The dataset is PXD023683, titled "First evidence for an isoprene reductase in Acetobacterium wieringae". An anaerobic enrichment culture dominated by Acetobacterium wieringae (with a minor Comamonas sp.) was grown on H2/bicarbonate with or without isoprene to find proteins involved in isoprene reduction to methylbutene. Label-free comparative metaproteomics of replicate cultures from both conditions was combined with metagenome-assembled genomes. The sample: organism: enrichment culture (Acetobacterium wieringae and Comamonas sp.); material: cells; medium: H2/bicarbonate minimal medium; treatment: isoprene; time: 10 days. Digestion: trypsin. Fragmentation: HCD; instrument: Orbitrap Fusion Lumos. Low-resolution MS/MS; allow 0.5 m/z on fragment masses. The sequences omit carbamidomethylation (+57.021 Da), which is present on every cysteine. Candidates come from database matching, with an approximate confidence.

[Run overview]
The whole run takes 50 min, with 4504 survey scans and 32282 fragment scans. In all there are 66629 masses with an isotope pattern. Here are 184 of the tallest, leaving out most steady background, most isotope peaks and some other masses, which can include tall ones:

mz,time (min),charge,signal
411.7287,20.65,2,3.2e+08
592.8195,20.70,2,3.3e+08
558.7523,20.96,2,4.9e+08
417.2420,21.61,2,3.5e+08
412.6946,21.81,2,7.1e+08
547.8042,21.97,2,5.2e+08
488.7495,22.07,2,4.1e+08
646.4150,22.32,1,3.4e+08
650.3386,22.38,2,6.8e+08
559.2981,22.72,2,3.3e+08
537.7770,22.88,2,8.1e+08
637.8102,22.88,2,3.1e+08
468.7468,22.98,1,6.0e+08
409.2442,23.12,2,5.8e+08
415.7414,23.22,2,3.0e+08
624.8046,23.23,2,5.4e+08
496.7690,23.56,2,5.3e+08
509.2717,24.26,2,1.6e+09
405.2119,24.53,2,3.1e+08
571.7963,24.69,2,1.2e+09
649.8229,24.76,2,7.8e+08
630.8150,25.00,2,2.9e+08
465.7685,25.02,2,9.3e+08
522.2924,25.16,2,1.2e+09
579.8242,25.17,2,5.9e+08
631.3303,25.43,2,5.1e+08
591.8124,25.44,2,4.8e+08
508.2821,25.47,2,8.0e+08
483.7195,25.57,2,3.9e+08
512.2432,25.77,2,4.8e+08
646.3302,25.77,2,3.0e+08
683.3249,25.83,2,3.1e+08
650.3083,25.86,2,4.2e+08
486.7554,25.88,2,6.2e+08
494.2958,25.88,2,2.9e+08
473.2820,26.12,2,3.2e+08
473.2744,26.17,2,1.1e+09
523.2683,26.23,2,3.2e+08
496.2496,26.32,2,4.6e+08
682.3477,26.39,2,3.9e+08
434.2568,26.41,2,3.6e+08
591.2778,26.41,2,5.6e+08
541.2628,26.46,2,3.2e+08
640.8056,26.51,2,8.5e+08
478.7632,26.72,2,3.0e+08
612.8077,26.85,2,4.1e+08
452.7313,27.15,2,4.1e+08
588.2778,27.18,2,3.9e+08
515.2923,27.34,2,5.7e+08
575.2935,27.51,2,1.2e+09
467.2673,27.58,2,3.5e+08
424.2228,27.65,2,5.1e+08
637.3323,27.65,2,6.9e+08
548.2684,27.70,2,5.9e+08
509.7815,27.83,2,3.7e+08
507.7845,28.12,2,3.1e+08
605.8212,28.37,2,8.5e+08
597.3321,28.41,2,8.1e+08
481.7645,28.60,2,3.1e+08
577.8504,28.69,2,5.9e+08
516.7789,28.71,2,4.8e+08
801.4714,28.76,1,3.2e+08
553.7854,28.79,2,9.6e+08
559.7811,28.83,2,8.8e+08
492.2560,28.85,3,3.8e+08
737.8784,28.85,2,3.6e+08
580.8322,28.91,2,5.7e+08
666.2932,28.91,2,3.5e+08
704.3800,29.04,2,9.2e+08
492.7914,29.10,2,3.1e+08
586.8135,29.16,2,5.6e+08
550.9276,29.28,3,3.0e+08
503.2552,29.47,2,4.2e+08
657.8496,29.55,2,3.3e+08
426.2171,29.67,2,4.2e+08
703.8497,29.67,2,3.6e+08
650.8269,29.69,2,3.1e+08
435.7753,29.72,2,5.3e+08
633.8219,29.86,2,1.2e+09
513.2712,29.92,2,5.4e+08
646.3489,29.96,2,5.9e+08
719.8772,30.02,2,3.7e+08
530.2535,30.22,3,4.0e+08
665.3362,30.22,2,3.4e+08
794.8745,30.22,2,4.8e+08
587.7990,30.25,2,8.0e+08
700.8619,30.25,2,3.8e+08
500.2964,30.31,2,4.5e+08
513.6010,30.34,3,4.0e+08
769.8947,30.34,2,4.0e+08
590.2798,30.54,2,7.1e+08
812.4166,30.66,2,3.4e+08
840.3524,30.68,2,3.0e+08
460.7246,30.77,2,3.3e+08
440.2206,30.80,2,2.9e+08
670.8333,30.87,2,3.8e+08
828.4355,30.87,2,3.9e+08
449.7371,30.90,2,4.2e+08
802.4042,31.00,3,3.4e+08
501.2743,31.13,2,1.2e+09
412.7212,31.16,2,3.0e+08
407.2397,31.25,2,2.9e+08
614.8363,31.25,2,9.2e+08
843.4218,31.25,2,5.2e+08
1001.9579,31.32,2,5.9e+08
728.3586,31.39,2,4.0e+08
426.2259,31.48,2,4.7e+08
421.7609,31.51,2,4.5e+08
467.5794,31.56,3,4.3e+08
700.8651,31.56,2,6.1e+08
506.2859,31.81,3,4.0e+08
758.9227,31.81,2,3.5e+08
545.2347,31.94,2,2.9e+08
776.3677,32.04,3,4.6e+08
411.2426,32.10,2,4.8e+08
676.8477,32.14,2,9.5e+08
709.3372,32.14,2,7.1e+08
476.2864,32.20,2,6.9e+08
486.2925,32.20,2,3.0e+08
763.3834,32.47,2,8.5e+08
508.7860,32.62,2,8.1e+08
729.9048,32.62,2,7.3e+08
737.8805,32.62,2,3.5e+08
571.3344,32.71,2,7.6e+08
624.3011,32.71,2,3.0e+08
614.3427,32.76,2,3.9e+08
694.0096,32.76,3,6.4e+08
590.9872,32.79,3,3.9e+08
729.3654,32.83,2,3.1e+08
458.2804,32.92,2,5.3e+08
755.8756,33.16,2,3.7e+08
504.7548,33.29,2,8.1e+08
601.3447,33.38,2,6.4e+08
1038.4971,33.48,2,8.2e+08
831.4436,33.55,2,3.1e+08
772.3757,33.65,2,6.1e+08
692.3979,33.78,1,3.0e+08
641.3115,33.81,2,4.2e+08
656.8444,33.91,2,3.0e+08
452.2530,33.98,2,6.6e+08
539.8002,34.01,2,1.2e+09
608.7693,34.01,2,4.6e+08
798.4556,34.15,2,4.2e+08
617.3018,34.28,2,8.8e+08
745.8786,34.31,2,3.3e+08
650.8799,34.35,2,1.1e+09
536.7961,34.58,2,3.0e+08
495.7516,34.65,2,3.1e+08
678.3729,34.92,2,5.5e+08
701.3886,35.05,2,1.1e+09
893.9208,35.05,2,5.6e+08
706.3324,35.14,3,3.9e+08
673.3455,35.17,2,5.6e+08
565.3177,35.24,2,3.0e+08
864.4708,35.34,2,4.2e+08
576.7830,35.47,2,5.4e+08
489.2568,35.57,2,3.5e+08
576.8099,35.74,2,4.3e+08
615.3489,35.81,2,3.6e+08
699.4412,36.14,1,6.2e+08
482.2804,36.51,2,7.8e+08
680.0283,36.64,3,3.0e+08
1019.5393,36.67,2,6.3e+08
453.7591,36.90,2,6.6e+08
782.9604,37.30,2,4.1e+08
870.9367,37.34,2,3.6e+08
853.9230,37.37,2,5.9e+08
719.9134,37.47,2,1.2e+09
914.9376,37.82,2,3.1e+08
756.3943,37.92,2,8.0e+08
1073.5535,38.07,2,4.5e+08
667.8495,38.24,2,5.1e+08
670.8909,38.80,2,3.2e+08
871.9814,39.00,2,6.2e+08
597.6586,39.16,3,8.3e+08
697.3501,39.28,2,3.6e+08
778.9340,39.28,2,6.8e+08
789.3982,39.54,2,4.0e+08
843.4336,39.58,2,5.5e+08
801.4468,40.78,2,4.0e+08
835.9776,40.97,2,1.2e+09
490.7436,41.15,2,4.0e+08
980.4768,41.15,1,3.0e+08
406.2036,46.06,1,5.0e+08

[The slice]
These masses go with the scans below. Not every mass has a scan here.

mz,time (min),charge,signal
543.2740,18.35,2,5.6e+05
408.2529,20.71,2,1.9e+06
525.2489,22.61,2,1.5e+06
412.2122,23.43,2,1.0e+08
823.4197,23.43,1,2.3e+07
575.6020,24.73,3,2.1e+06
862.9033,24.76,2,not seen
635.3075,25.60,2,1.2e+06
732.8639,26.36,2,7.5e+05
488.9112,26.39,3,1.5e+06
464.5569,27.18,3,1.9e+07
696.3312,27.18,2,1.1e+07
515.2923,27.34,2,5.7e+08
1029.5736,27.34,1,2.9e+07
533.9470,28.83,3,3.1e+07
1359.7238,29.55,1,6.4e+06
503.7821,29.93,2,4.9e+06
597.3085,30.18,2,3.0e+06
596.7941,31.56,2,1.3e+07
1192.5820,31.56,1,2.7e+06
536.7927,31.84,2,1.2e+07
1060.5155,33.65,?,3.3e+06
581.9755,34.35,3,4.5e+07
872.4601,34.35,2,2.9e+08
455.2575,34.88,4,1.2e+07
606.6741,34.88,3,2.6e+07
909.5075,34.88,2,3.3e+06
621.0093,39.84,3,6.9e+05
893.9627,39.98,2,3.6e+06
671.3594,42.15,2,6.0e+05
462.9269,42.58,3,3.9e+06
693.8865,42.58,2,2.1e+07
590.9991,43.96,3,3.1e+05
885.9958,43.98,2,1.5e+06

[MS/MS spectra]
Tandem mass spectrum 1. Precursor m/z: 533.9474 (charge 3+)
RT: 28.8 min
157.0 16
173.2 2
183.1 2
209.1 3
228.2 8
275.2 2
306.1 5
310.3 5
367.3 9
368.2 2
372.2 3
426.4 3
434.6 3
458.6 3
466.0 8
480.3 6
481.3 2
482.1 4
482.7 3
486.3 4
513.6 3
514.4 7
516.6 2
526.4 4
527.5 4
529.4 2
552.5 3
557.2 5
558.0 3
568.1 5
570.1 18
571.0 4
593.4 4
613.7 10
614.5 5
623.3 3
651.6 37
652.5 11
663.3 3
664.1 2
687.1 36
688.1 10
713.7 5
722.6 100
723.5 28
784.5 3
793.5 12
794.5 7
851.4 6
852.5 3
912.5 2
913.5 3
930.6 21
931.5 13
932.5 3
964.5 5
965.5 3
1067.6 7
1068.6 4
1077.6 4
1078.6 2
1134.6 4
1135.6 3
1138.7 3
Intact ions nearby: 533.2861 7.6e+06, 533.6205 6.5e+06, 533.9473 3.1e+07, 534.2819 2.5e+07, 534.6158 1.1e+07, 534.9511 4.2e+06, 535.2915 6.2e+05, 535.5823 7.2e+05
What it could be:
* GVAAYAHHAEILGYK (99%)
Matched peaks: y2 (310.3), y3 (367.3), y4 (480.3), y5 (593.4), y7 (793.5), y8 (930.6), y8²⁺ (466.0), y9 (1067.6), y10 (1138.7), y10²⁺ (570.1), y11²⁺ (651.6), y12²⁺ (687.1), y13²⁺ (722.6), b2 (157.0), b3 (228.2), y8-H2O (912.5), y8-NH3 (913.5), y3 isotope (368.2), y4 isotope (481.3), y7 isotope (794.5), y8 isotope (931.5), y9 isotope (1068.6)

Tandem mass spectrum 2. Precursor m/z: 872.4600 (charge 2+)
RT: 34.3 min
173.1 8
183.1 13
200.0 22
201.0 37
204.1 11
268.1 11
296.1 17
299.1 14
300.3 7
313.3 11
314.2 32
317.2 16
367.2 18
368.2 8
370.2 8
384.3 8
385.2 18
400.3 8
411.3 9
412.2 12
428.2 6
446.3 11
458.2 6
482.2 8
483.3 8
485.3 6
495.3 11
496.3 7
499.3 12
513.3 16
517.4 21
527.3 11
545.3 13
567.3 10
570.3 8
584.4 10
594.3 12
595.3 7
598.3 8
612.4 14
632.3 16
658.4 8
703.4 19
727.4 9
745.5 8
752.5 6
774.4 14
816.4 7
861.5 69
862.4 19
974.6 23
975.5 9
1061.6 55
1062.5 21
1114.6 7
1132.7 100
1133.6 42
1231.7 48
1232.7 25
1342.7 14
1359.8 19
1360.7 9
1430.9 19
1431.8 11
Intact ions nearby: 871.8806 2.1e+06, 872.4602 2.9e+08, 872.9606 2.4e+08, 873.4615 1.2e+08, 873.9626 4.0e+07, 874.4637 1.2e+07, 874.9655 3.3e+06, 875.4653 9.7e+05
What it could be:
* EAIAQVASISAADAEIGK (99%)
Matched peaks: y2 (204.1), y3 (317.2), y4 (446.3), y5 (517.4), y6 (632.3), y7 (703.4), y8 (774.4), y9 (861.5), y10 (974.6), y11 (1061.6), y12 (1132.7), y13 (1231.7), y14 (1359.8), b2 (201.0), b3 (314.2), b4 (385.2), b5 (513.3), b6 (612.4), y3-H2O (299.1), y4-H2O (428.2), y5-H2O (499.3), y12-H2O (1114.6), y14-NH3 (1342.7), b2-H2O (183.1), b3-H2O (296.1), b4-H2O (367.2), b5-H2O (495.3), b6-H2O (594.3), b8-H2O (752.5), a2 (173.1), a5 (485.3), a6 (584.4), y9 isotope (862.4), y10 isotope (975.5), y11 isotope (1062.5), y12 isotope (1133.6), y13 isotope (1232.7), y14 isotope (1360.7)

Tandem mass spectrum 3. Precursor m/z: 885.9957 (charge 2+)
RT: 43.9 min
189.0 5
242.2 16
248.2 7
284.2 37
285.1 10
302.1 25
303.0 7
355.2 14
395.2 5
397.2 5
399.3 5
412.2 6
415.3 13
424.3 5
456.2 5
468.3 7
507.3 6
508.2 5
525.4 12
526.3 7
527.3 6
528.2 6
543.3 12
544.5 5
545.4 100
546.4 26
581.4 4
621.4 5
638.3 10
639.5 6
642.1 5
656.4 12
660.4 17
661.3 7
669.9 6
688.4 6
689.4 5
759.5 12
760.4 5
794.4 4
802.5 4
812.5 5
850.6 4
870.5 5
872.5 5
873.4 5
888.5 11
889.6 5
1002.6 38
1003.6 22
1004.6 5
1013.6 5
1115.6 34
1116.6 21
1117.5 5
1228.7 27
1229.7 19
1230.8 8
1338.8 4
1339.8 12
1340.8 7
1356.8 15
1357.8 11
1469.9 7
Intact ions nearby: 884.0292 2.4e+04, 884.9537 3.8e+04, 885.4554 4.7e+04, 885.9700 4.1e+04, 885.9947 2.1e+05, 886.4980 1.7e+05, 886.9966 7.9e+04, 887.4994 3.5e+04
What it could be:
* STIIQLINEVDPSLTK (99%)
Matched peaks: y2 (248.2), y5 (545.4), y6 (660.4), y7 (759.5), y8 (888.5), y9 (1002.6), y10 (1115.6), y11 (1228.7), y12 (1356.8), y13 (1469.9), b2 (189.0), b3 (302.1), b4 (415.3), b5 (543.3), b6 (656.4), y8-H2O (870.5), y12-H2O (1338.8), y12-NH3 (1339.8), y12-H2O²⁺ (669.9), b3-H2O (284.2), b4-H2O (397.2), b5-H2O (525.4), b6-H2O (638.3), b5 isotope (544.5), y5 isotope (546.4), y6 isotope (661.3), y7 isotope (760.4), y8 isotope (889.6), y9 isotope (1003.6), y10 isotope (1116.6), y11 isotope (1229.7), y12-NH3 isotope (1340.8), y12 isotope (1357.8)

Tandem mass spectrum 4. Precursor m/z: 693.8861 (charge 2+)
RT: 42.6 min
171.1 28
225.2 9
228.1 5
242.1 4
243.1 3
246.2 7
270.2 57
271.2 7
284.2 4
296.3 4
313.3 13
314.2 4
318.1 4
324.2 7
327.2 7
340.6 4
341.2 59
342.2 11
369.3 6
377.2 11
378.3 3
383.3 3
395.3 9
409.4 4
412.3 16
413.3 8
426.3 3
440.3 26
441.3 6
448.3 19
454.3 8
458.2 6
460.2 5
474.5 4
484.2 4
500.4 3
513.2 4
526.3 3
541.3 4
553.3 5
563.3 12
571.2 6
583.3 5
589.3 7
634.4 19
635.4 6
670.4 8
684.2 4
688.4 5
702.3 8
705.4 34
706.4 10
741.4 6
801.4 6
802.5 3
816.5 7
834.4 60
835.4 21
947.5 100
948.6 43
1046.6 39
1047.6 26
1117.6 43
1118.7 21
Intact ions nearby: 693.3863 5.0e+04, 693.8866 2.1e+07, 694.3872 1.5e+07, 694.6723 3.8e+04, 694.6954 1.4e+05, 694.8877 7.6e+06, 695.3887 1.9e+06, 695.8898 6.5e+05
What it could be:
* GLVAVIEAADAMVK (99%)
Matched peaks: y2 (246.2), y3 (377.2), y4 (448.3), y5 (563.3), y6 (634.4), y7 (705.4), y8 (834.4), y9 (947.5), y9²⁺ (474.5), y10 (1046.6), y11 (1117.6), b2 (171.1), b3 (270.2), b4 (341.2), b5 (440.3), b6 (553.3), y2-H2O (228.1), y7-NH3 (688.4), y8-H2O (816.5), a3 (242.1), a4 (313.3), a5 (412.3), y3 isotope (378.3), b5 isotope (441.3), y6 isotope (635.4), y7 isotope (706.4), y8 isotope (835.4), y9 isotope (948.6), y10 isotope (1047.6), y11 isotope (1118.7)

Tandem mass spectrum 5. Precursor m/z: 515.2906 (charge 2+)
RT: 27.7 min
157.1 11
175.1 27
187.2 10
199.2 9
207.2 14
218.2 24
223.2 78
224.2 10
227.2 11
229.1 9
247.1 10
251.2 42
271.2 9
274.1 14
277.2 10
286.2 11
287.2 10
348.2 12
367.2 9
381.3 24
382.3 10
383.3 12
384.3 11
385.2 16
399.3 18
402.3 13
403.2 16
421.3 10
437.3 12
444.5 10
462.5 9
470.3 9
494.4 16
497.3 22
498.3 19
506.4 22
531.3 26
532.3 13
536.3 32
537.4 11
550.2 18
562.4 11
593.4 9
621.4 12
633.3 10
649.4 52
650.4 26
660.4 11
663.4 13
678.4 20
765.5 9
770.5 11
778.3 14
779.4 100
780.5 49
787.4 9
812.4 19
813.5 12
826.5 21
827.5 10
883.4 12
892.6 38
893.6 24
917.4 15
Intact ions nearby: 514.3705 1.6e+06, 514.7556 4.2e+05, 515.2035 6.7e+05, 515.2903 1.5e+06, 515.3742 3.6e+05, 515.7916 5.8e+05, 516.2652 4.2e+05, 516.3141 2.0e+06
What it could be:
* HIGEVLYAK (99%)
Matched peaks: y2 (218.2), y3 (381.3), y4 (494.4), y5 (593.4), y7 (779.4), y8 (892.6), b2 (251.2), b4 (437.3), b5 (536.3), b6 (649.4), b7 (812.4), b8 (883.4), a2 (223.2), precursor-H2O²⁺ (506.4), b5 isotope (537.4), b6 isotope (650.4), y7 isotope (780.5), b7 isotope (813.5), y8 isotope (893.6)

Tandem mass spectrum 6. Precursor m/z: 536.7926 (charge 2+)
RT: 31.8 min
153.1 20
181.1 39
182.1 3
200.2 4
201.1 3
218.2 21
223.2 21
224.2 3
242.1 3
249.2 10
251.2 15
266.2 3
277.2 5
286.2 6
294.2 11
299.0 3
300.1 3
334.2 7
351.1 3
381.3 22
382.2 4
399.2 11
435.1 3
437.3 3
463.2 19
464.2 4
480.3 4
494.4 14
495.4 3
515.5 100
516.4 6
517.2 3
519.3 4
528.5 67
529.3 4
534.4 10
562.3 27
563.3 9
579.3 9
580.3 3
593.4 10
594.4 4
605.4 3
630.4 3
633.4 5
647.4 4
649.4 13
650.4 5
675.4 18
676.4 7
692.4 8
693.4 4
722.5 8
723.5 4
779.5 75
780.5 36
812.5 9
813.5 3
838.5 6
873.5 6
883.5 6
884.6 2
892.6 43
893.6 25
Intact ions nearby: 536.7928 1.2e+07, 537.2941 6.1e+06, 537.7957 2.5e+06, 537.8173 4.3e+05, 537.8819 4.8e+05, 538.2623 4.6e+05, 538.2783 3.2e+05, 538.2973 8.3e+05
Relative to scan 5, the neutral mass is about 43.00 Da heavier. The peaks in common include that scan's y2, y3, y4, y5, y7 and y8. Moved by the same mass: that scan's b2 to 294.2, b4 to 480.3, b5 to 579.3, b6 to 692.4.
What it could be:
* [+43.0058]-HIGEVLYAK (85%)
Matched peaks: y2 (218.2), y3 (381.3), y4 (494.4), y5 (593.4), y6 (722.5), y7 (779.5), y8 (892.6), b1 (181.1), b2 (294.2), b4 (480.3), b5 (579.3), b6 (692.4), y2-H2O (200.2), a1 (153.1), a2 (266.2), y3 isotope (382.2), y4 isotope (495.4), b5 isotope (580.3), y5 isotope (594.4), b6 isotope (693.4), y6 isotope (723.5), y7 isotope (780.5), y8 isotope (893.6)

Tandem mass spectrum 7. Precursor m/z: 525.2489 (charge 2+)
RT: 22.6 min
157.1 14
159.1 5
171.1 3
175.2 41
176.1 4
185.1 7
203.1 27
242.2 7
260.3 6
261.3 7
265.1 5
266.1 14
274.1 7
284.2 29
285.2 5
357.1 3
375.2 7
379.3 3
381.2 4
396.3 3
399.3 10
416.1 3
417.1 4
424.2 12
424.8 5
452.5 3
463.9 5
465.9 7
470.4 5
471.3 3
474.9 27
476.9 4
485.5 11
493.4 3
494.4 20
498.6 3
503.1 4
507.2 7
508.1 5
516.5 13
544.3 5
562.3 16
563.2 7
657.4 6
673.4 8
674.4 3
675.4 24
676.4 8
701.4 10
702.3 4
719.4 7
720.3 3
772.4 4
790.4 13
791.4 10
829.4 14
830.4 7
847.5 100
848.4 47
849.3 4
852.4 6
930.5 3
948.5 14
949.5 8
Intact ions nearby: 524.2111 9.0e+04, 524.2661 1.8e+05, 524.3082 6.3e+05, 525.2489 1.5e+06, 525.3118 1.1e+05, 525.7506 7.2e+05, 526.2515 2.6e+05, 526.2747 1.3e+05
What it could be:
* TTGDLYDHK (99%)
Matched peaks: y2 (284.2), y3 (399.3), y4 (562.3), y5 (675.4), y6 (790.4), y7 (847.5), y7²⁺ (424.2), y8 (948.5), y8²⁺ (474.9), b2 (203.1), b3 (260.3), b4 (375.2), y2-H2O (266.1), y3-H2O (381.2), y4-H2O (544.3), y5-H2O (657.4), y6-H2O (772.4), y7-H2O (829.4), y8-H2O (930.5), b2-H2O (185.1), b3-H2O (242.2), b4-H2O (357.1), a2 (175.2), precursor-H2O²⁺ (516.5), y4 isotope (563.2), y5 isotope (676.4), y7 isotope (848.4), y8 isotope (949.5)

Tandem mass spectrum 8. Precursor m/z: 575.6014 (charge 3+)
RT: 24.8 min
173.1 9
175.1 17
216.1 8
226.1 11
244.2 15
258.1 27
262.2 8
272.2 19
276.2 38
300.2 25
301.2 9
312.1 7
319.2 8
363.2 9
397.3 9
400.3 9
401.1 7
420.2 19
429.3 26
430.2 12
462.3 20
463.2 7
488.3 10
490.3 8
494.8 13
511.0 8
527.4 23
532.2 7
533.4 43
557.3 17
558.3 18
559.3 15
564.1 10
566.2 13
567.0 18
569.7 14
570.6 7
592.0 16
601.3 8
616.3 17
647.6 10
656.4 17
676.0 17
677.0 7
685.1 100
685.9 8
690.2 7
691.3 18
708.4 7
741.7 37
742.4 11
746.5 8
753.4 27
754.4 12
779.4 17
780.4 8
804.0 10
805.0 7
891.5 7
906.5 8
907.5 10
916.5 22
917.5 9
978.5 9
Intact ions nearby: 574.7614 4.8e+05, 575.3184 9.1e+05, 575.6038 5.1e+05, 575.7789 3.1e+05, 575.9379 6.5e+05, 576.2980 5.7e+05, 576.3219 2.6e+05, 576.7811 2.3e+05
What it could be:
* ENLGEEHYHQEALR (90%)
Matched peaks: y1 (175.1), y4 (488.3), y5 (616.3), y6 (753.4), y7 (916.5), y8²⁺ (527.4), y9²⁺ (592.0), y10²⁺ (656.4), y11²⁺ (685.1), y12²⁺ (741.7), b2 (244.2), b2-H2O (226.1), a2 (216.1), precursor-H2O³⁺ (569.7), y6 isotope (754.4), y7 isotope (917.5)

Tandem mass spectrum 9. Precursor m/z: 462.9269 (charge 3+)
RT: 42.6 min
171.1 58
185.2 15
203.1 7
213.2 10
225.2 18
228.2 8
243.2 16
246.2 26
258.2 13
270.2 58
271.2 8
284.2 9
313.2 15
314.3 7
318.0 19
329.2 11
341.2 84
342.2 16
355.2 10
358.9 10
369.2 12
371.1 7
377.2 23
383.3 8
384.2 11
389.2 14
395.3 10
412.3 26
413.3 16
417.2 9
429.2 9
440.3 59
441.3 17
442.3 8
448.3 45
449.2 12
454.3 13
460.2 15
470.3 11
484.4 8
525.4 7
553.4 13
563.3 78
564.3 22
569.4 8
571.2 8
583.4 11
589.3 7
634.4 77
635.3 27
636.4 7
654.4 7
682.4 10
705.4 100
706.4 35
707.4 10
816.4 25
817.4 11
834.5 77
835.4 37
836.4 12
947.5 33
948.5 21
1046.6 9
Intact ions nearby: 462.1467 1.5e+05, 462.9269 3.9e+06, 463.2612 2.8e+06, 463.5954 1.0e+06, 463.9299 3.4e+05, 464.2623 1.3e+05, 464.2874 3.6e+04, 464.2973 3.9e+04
Same neutral mass as scan 4, at another charge and at about the same time. Shared peaks include that scan's y3, y4, y5, y6, y7, y8, y9 and y10.
What it could be:
* GLVAVIEAADAMVK (99%)
Matched peaks: y2 (246.2), y3 (377.2), y4 (448.3), y5 (563.3), y6 (634.4), y7 (705.4), y8 (834.5), y9 (947.5), y10 (1046.6), b2 (171.1), b3 (270.2), b4 (341.2), b5 (440.3), b6 (553.4), b7 (682.4), b10²⁺ (470.3), b12²⁺ (571.2), y2-H2O (228.2), y8-H2O (816.4), a4 (313.2), a5 (412.3), a6 (525.4), a7 (654.4), b5 isotope (441.3), y4 isotope (449.2), y5 isotope (564.3), y6 isotope (635.3), y7 isotope (706.4), y8-H2O isotope (817.4), y8 isotope (835.4), y9 isotope (948.5)

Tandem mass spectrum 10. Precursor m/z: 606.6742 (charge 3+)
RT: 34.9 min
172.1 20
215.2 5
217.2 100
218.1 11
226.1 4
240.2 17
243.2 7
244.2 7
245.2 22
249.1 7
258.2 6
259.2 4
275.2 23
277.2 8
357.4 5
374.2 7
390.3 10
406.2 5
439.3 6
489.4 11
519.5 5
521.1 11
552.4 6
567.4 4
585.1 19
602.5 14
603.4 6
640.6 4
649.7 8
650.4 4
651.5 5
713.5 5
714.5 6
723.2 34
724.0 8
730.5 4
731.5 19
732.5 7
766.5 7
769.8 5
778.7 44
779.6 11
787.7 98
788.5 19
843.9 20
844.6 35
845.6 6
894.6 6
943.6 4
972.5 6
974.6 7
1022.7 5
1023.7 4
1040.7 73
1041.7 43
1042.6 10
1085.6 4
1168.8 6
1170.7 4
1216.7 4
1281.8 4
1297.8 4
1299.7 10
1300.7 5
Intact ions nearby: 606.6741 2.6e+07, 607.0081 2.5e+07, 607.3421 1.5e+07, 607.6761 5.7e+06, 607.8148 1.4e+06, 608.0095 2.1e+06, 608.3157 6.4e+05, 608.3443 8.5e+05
What it could be:
* MIEFEKPVIEIVDKK (99%)
Matched peaks: y2 (275.2), y3 (390.3), y4 (489.4), y5 (602.5), y6 (731.5), y8 (943.6), y9 (1040.7), y9²⁺ (521.1), y10 (1168.8), y10²⁺ (585.1), y11 (1297.8), y11²⁺ (649.7), y12²⁺ (723.2), y13²⁺ (787.7), y14²⁺ (843.9), b2 (245.2), b3 (374.2), b5 (650.4), b8 (974.6), b10 (1216.7), y2-NH3 (258.2), y6-H2O (713.5), y9-H2O (1022.7), y11-H2O²⁺ (640.6), y13-H2O²⁺ (778.7), a2 (217.2), y5 isotope (603.4), y6 isotope (732.5), y9 isotope (1041.7)

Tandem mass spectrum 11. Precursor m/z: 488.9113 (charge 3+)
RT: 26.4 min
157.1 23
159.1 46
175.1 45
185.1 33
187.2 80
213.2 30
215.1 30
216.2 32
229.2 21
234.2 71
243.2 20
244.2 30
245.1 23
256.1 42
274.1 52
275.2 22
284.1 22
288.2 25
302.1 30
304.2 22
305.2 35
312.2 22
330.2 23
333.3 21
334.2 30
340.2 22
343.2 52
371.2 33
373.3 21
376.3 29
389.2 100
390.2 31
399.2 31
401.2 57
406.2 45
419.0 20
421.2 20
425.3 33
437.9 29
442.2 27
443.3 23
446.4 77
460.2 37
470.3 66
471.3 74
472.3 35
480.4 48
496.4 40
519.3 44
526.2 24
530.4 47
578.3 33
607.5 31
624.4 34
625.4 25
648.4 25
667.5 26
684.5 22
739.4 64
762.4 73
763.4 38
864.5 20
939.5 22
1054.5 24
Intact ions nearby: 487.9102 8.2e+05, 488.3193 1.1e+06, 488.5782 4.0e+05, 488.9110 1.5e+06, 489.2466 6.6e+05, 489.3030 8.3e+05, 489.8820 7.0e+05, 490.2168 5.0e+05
What it could be:
* PGANADSLDQAHLR (99%)
Matched peaks: y1 (175.1), y2 (288.2), y3 (425.3), y4 (496.4), y5 (624.4), y6 (739.4), y8 (939.5), y8²⁺ (470.3), y9 (1054.5), y10³⁺ (376.3), y12³⁺ (437.9), y13²⁺ (684.5), b4 (340.2), b6 (526.2), b9²⁺ (421.2), y1-H2O (157.1), a4 (312.2)

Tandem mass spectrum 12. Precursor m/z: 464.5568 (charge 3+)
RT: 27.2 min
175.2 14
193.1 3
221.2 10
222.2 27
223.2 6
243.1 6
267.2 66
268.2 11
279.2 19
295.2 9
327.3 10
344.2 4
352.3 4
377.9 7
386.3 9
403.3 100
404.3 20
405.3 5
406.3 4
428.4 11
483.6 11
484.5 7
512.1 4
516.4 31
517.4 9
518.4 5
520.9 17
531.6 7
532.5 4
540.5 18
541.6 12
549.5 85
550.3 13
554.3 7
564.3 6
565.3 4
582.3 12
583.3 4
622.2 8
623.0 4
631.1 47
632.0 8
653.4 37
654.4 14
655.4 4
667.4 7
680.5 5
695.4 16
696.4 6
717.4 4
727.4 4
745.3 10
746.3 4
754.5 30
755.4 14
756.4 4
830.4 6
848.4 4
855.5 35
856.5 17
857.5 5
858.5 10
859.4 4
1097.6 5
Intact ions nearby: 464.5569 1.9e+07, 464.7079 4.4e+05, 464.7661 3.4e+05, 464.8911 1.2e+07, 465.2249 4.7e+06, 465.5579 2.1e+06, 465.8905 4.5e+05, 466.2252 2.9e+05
What it could be:
* MYGGQTTHIPMR (99%)
Matched peaks: y1 (175.2), y3 (403.3), y4 (516.4), y5 (653.4), y5²⁺ (327.3), y6 (754.5), y6²⁺ (377.9), y7 (855.5), y7²⁺ (428.4), y9²⁺ (520.9), y10 (1097.6), y10²⁺ (549.5), y11²⁺ (631.1), b2 (295.2), b3 (352.3), y3-NH3 (386.3), y10-H2O²⁺ (540.5), b8-H2O (858.5), a2 (267.2), y3 isotope (404.3), y4 isotope (517.4), y5 isotope (654.4), y6 isotope (755.4), y7 isotope (856.5)

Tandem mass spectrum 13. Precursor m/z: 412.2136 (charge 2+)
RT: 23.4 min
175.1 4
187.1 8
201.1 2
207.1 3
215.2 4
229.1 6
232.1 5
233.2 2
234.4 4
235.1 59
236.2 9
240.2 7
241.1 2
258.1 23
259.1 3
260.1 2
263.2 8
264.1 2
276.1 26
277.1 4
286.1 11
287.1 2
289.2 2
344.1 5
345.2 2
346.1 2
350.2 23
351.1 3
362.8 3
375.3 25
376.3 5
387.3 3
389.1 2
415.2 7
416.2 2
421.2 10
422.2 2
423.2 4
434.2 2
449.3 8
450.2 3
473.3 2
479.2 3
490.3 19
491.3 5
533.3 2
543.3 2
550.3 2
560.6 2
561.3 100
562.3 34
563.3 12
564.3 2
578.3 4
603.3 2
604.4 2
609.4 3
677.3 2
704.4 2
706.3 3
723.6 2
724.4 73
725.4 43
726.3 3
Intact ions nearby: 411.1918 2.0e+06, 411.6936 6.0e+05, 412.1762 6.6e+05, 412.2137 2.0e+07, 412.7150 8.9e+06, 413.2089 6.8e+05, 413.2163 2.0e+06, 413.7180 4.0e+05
What it could be:
* VYADVEK (95%)
Matched peaks: y2 (276.1), y3 (375.3), y4 (490.3), y5 (561.3), y6 (724.4), b2 (263.2), b4 (449.3), b6 (677.3), y2-H2O (258.1), y5-H2O (543.3), y6-H2O (706.3), a2 (235.1), a4 (421.2), y3 isotope (376.3), b4 isotope (450.2), y4 isotope (491.3), y5 isotope (562.3), y6 isotope (725.4)

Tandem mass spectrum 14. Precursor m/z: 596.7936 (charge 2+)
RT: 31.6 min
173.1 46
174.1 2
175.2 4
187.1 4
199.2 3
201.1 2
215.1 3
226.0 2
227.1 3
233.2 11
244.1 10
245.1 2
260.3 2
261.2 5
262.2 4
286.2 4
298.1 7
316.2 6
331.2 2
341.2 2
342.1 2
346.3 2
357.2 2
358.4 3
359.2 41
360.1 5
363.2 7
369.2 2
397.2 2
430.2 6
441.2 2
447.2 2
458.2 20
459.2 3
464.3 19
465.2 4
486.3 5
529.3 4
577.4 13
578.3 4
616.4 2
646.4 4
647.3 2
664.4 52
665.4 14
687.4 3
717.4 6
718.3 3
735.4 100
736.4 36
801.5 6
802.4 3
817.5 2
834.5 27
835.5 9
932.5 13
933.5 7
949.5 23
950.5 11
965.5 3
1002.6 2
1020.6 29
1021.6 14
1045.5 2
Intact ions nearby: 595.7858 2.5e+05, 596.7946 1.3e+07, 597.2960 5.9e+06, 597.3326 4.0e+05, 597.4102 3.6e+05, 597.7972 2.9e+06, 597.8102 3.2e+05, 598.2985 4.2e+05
What it could be:
* [+43.0058]-EADVASLTTSR (90%)
Matched peaks: y1 (175.2), y2 (262.2), y3 (363.2), y4 (464.3), y5 (577.4), y6 (664.4), y7 (735.4), y8 (834.5), y9 (949.5), y10 (1020.6), b1 (173.1), b2 (244.1), b3 (359.2), b4 (458.2), b5 (529.3), b6 (616.4), y3-NH3 (346.3), y4-NH3 (447.2), y6-H2O (646.4), y7-H2O (717.4), y8-NH3 (817.5), y9-NH3 (932.5), y10-H2O (1002.6), b2-H2O (226.0), b3-H2O (341.2), a3 (331.2), a4 (430.2), b3 isotope (360.1), b4 isotope (459.2), y4 isotope (465.2), y5 isotope (578.3), y6 isotope (665.4), y7 isotope (736.4), y8 isotope (835.5), y9-NH3 isotope (933.5), y9 isotope (950.5), y10 isotope (1021.6)

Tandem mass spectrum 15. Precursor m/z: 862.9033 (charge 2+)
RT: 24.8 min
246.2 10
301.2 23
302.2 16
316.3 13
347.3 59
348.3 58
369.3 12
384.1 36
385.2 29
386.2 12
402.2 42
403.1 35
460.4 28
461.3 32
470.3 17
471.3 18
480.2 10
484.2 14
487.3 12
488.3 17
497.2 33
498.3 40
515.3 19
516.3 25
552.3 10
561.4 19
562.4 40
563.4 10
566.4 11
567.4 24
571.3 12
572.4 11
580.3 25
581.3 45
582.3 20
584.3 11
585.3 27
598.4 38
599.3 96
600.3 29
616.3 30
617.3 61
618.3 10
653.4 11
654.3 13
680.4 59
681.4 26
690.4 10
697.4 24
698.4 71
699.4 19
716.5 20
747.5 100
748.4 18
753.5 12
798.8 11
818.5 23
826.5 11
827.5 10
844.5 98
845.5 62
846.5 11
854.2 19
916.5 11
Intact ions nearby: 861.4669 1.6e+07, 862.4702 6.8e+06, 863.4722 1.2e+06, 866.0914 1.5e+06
The same neutral mass as scan 8, in a different charge state and at about the same time. Recurring here: that scan's y4, y5, y6 and y7.
What it could be:
* ENLGEEHYHQEALR (90%)
Matched peaks: y4 (488.3), y5 (616.3), y6 (753.5), y7 (916.5), y4-H2O (470.3), y4-NH3 (471.3), b6-H2O (654.3), a5 (515.3), precursor-H2O²⁺ (854.2)

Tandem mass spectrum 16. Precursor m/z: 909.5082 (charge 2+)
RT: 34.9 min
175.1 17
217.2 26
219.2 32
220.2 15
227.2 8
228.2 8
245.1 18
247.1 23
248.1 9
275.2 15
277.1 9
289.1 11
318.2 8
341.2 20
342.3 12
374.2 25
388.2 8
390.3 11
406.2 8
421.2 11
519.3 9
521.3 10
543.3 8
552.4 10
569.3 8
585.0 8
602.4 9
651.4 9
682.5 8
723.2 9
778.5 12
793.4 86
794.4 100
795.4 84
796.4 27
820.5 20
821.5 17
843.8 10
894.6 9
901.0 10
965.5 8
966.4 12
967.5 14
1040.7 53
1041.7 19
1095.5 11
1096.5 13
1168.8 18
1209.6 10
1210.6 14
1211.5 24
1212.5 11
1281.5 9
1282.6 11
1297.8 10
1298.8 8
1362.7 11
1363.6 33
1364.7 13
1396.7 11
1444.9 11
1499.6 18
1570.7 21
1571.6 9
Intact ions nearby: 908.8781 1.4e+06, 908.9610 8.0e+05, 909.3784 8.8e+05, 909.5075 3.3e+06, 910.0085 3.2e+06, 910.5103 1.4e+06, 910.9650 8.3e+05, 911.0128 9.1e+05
Same neutral mass as scan 10, in a different charge state and at about the same time. The peaks in common include that scan's y2, y3, y5, y9, y10, y10²⁺, y11 and y12²⁺.
What it could be:
* MIEFEKPVIEIVDKK (99%)
Matched peaks: y2 (275.2), y3 (390.3), y5 (602.4), y9 (1040.7), y10 (1168.8), y10²⁺ (585.0), y11 (1297.8), y12 (1444.9), y12²⁺ (723.2), b2 (245.1), b3 (374.2), b4 (521.3), b6 (778.5), b2-H2O (227.2), a2 (217.2), y9 isotope (1041.7), y11 isotope (1298.8)

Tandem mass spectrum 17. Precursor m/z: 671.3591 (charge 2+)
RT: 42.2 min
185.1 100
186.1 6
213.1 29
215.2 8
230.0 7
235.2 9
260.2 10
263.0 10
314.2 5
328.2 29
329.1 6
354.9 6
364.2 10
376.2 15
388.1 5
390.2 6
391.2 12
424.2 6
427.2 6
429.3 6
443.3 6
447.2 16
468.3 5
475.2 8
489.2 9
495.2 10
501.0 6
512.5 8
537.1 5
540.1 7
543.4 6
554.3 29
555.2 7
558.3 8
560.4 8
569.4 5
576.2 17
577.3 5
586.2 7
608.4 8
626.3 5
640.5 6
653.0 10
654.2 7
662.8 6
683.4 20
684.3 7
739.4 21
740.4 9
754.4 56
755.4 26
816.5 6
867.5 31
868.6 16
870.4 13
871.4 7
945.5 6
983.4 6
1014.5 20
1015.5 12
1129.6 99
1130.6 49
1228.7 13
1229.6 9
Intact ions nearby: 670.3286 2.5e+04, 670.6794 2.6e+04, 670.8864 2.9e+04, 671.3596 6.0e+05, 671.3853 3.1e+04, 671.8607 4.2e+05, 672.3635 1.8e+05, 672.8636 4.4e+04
What it could be:
* LVDFLAEYMIK (99%)
Matched peaks: y2 (260.2), y3 (391.2), y4 (554.3), y5 (683.4), y6 (754.4), y7 (867.5), y8 (1014.5), y9 (1129.6), y10 (1228.7), b2 (213.1), b3 (328.2), b4 (475.2), a2 (185.1), a4 (447.2), a5 (560.4), y4 isotope (555.2), y5 isotope (684.3), y6 isotope (755.4), y7 isotope (868.6), y8 isotope (1015.5), y9 isotope (1130.6), y10 isotope (1229.6)

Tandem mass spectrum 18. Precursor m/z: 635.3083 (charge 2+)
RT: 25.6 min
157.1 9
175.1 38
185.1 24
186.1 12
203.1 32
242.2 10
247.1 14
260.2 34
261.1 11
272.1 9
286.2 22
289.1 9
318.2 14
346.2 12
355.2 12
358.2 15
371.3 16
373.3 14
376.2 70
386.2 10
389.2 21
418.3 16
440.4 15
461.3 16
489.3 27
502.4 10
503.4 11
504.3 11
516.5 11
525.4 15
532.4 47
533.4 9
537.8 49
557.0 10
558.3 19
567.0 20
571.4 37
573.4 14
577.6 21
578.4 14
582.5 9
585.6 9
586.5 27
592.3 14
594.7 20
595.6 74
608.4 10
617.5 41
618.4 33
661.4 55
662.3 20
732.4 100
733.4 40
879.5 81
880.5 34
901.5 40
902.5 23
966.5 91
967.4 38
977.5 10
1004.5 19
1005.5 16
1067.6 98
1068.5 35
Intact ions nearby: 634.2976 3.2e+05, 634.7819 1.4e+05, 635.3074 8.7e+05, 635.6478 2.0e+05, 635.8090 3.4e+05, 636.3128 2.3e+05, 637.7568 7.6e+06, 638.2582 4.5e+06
What it could be:
* TTTSFAENGSVR (99%)
Matched peaks: y4 (418.3), y5 (532.4), y6 (661.4), y7 (732.4), y8 (879.5), y8²⁺ (440.4), y9 (966.5), y10 (1067.6), b2 (203.1), y1-H2O (157.1), b2-H2O (185.1), b3-H2O (286.2), b4-H2O (373.3), y1 or a2 (175.1), y5 isotope (533.4), y6 isotope (662.3), y7 isotope (733.4), y8 isotope (880.5), y9 isotope (967.4), y10 isotope (1068.5)

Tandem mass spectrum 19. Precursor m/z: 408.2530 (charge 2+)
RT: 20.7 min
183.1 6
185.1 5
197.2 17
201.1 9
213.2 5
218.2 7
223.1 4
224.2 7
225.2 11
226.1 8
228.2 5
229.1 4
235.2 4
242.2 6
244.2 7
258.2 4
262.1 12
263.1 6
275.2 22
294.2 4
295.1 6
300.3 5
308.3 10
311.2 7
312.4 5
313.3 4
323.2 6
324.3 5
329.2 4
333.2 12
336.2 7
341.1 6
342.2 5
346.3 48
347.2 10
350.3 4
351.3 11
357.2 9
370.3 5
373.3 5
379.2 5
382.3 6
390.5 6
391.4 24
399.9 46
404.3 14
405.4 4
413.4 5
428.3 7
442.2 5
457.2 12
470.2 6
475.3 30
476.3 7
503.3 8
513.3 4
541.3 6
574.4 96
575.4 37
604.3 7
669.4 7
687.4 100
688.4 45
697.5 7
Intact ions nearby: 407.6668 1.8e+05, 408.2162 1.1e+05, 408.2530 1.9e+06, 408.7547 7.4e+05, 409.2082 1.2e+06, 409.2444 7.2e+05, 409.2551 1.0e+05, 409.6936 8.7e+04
What it could be:
* KLVEAGAK (98%)
Matched peaks: y2 (218.2), y3 (275.2), y4 (346.3), y5 (475.3), y6 (574.4), y7 (687.4), b2 (242.2), b4 (470.2), b5 (541.3), y2-NH3 (201.1), y3-NH3 (258.2), y5-H2O (457.2), b2-H2O (224.2), b2-NH3 (225.2), y5 isotope (476.3), y6 isotope (575.4), y7 isotope (688.4)

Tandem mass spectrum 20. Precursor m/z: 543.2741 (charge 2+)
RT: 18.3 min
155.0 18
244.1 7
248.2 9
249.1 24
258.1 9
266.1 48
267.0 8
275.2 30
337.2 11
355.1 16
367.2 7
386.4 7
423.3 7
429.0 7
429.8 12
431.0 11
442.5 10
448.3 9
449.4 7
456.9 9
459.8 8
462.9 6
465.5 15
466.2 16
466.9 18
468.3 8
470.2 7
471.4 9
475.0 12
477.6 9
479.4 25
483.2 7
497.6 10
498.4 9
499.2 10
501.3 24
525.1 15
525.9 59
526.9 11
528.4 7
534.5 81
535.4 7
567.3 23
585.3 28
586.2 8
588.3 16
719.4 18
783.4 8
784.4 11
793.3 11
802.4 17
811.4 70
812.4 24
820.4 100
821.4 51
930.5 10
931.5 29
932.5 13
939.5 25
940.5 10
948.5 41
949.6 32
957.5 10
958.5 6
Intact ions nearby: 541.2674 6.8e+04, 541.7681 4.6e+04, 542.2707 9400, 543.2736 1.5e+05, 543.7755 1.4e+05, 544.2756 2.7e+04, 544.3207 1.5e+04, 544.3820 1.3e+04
What it could be:
* HQTMSPEKK (99%)
Matched peaks: y2 (275.2), y4 (501.3), y5 (588.3), y6 (719.4), y7 (820.4), y8 (948.5), y8²⁺ (475.0), b2 (266.1), b3 (367.2), b5 (585.3), b7 (811.4), b8 (939.5), y3-H2O (386.4), y4-H2O (483.2), y7-H2O (802.4), y8-H2O (930.5), y8-NH3 (931.5), b2-H2O (248.2), b2-NH3 (249.1), b5-H2O (567.3), b7-H2O (793.3), a7 (783.4), precursor-H2O²⁺ (534.5), b5 isotope (586.2), b7 isotope (812.4), y7 isotope (821.4), y8-NH3 isotope (932.5), b8 isotope (940.5), y8 isotope (949.6)

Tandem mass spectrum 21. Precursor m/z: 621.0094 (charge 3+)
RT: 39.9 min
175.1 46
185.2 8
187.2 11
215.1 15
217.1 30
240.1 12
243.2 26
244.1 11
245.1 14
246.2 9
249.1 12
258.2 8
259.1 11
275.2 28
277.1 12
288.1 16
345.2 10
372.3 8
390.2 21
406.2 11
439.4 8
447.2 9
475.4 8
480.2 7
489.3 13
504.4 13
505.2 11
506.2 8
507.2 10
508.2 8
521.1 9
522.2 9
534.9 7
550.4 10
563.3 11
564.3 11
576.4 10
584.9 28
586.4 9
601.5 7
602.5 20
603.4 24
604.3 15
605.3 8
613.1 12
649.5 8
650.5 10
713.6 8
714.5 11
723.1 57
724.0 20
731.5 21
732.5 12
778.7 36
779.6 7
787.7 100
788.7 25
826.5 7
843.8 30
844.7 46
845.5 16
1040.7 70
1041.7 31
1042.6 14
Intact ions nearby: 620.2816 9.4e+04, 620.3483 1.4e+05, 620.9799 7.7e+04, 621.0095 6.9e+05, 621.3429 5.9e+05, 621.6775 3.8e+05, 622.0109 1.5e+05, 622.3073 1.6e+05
Relative to scan 16, this peptide measures about 43.00 Da heavier. Recurring here: scan 16's y2, y3, y5, y9, y10²⁺ and y12²⁺. Shifted by that mass: scan 16's b2 to 288.1, b4 to 564.3.
What it could be:
* [+43.0058]-MIEFEKPVIEIVDKK (85%)
Matched peaks: y2 (275.2), y3 (390.2), y4 (489.3), y5 (602.5), y6 (731.5), y9 (1040.7), y9²⁺ (521.1), y10²⁺ (584.9), y11²⁺ (649.5), y12²⁺ (723.1), y13²⁺ (787.7), y14²⁺ (843.8), y14³⁺ (563.3), b1 (175.1), b2 (288.1), b4 (564.3), y2-NH3 (258.2), y3-H2O (372.3), y7-H2O (826.5), y13-H2O²⁺ (778.7), y6 isotope (732.5), y9 isotope (1041.7)

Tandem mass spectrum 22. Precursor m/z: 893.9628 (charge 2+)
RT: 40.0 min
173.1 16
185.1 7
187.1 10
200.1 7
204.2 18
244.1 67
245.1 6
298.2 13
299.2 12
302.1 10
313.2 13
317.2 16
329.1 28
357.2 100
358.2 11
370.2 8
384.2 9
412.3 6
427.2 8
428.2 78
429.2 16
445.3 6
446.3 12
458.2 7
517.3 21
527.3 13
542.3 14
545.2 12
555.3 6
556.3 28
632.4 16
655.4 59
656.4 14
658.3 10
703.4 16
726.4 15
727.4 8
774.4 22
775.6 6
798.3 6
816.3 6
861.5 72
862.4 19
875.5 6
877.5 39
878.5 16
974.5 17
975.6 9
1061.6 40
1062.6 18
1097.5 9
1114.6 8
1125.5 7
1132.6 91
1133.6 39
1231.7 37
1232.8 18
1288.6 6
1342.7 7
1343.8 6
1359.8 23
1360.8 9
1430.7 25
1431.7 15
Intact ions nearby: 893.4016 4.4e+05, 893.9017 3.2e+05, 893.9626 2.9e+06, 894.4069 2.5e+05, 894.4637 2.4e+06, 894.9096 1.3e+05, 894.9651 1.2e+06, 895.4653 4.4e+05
Relative to scan 2, this peptide measures about 43.01 Da heavier. Shared peaks include scan 2's y7, y8, y9, y10, y11, y12, y13 and y14. Moved by the same mass: that scan's b2 to 244.1, b3 to 357.2, b4 to 428.2, b5 to 556.3, b6 to 655.4.
What it could be:
* [+43.0058]-EAIAQVASISAADAEIGK (90%)
Matched peaks: y2 (204.2), y3 (317.2), y4 (446.3), y5 (517.3), y6 (632.4), y7 (703.4), y8 (774.4), y9 (861.5), y10 (974.5), y11 (1061.6), y12 (1132.6), y13 (1231.7), y14 (1359.8), y15 (1430.7), b1 (173.1), b2 (244.1), b3 (357.2), b4 (428.2), b5 (556.3), b6 (655.4), b7 (726.4), y2-NH3 (187.1), y12-H2O (1114.6), y14-NH3 (1342.7), a3 (329.1), b3 isotope (358.2), b6 isotope (656.4), b7 isotope (727.4), y8 isotope (775.6), y9 isotope (862.4), y10 isotope (975.6), y11 isotope (1062.6), y12 isotope (1133.6), y13 isotope (1232.8), y14-NH3 isotope (1343.8), y14 isotope (1360.8), y15 isotope (1431.7)

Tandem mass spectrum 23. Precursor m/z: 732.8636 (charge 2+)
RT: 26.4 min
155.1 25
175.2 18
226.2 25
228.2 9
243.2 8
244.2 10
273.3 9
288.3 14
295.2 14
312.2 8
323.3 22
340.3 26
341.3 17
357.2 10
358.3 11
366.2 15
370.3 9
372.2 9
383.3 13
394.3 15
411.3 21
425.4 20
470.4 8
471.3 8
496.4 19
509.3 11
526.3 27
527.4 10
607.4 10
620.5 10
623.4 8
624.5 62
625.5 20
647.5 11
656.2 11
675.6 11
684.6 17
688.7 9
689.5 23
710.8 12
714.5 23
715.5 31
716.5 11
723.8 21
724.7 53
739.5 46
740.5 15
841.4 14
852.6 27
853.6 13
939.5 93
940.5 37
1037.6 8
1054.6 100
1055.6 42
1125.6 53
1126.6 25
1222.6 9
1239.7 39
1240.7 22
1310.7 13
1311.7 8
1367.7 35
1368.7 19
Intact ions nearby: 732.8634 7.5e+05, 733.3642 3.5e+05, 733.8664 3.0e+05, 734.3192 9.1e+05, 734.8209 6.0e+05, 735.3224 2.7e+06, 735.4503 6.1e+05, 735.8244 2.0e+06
Same neutral mass as scan 11, in a different charge state and at about the same time. Recurring here: that scan's y3, y4, y5, y6, y8, y8²⁺, y9 and y13²⁺.
What it could be:
* PGANADSLDQAHLR (99%)
Matched peaks: y1 (175.2), y2 (288.3), y3 (425.4), y4 (496.4), y5 (624.5), y6 (739.5), y7 (852.6), y8 (939.5), y8²⁺ (470.4), y9 (1054.6), y10 (1125.6), y11 (1239.7), y11²⁺ (620.5), y12 (1310.7), y12²⁺ (656.2), y13 (1367.7), y13²⁺ (684.6), b2 (155.1), b3 (226.2), b4 (340.3), b5 (411.3), b6 (526.3), b9 (841.4), y5-NH3 (607.4), y9-NH3 (1037.6), y11-NH3 (1222.6), b4-NH3 (323.3), b5-NH3 (394.3), b6-NH3 (509.3), a4 (312.2), a5 (383.3), b6 isotope (527.4), y5 isotope (625.5), y6 isotope (740.5), y7 isotope (853.6), y8 isotope (940.5), y9 isotope (1055.6), y10 isotope (1126.6), y11 isotope (1240.7), y12 isotope (1311.7), y13 isotope (1368.7)

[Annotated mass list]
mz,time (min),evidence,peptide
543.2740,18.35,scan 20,HQTMSPEKK
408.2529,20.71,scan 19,KLVEAGAK
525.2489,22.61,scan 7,TTGDLYDHK
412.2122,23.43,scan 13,VYADVEK
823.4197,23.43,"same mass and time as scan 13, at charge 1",VYADVEK
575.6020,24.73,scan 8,ENLGEEHYHQEALR
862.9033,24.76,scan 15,ENLGEEHYHQEALR
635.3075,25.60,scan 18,TTTSFAENGSVR
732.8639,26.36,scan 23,PGANADSLDQAHLR
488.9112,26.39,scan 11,PGANADSLDQAHLR
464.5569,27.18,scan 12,MYGGQTTHIPMR
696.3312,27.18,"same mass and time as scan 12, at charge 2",MYGGQTTHIPMR
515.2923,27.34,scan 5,HIGEVLYAK
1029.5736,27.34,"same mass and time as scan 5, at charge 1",HIGEVLYAK
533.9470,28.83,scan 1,GVAAYAHHAEILGYK
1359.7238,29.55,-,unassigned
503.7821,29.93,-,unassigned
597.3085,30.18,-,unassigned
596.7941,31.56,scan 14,[+43.0058]-EADVASLTTSR
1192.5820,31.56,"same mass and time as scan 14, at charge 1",[+43.0058]-EADVASLTTSR
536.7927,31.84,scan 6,[+43.0058]-HIGEVLYAK
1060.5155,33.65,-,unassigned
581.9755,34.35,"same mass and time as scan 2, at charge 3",EAIAQVASISAADAEIGK
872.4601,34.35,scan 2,EAIAQVASISAADAEIGK
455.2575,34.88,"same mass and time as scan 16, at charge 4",MIEFEKPVIEIVDKK
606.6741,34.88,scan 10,MIEFEKPVIEIVDKK
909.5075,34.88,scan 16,MIEFEKPVIEIVDKK
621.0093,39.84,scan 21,[+43.0058]-MIEFEKPVIEIVDKK
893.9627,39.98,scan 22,[+43.0058]-EAIAQVASISAADAEIGK
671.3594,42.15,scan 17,LVDFLAEYMIK
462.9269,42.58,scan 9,GLVAVIEAADAMVK
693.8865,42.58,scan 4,GLVAVIEAADAMVK
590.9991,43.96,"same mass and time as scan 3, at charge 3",STIIQLINEVDPSLTK
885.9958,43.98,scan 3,STIIQLINEVDPSLTK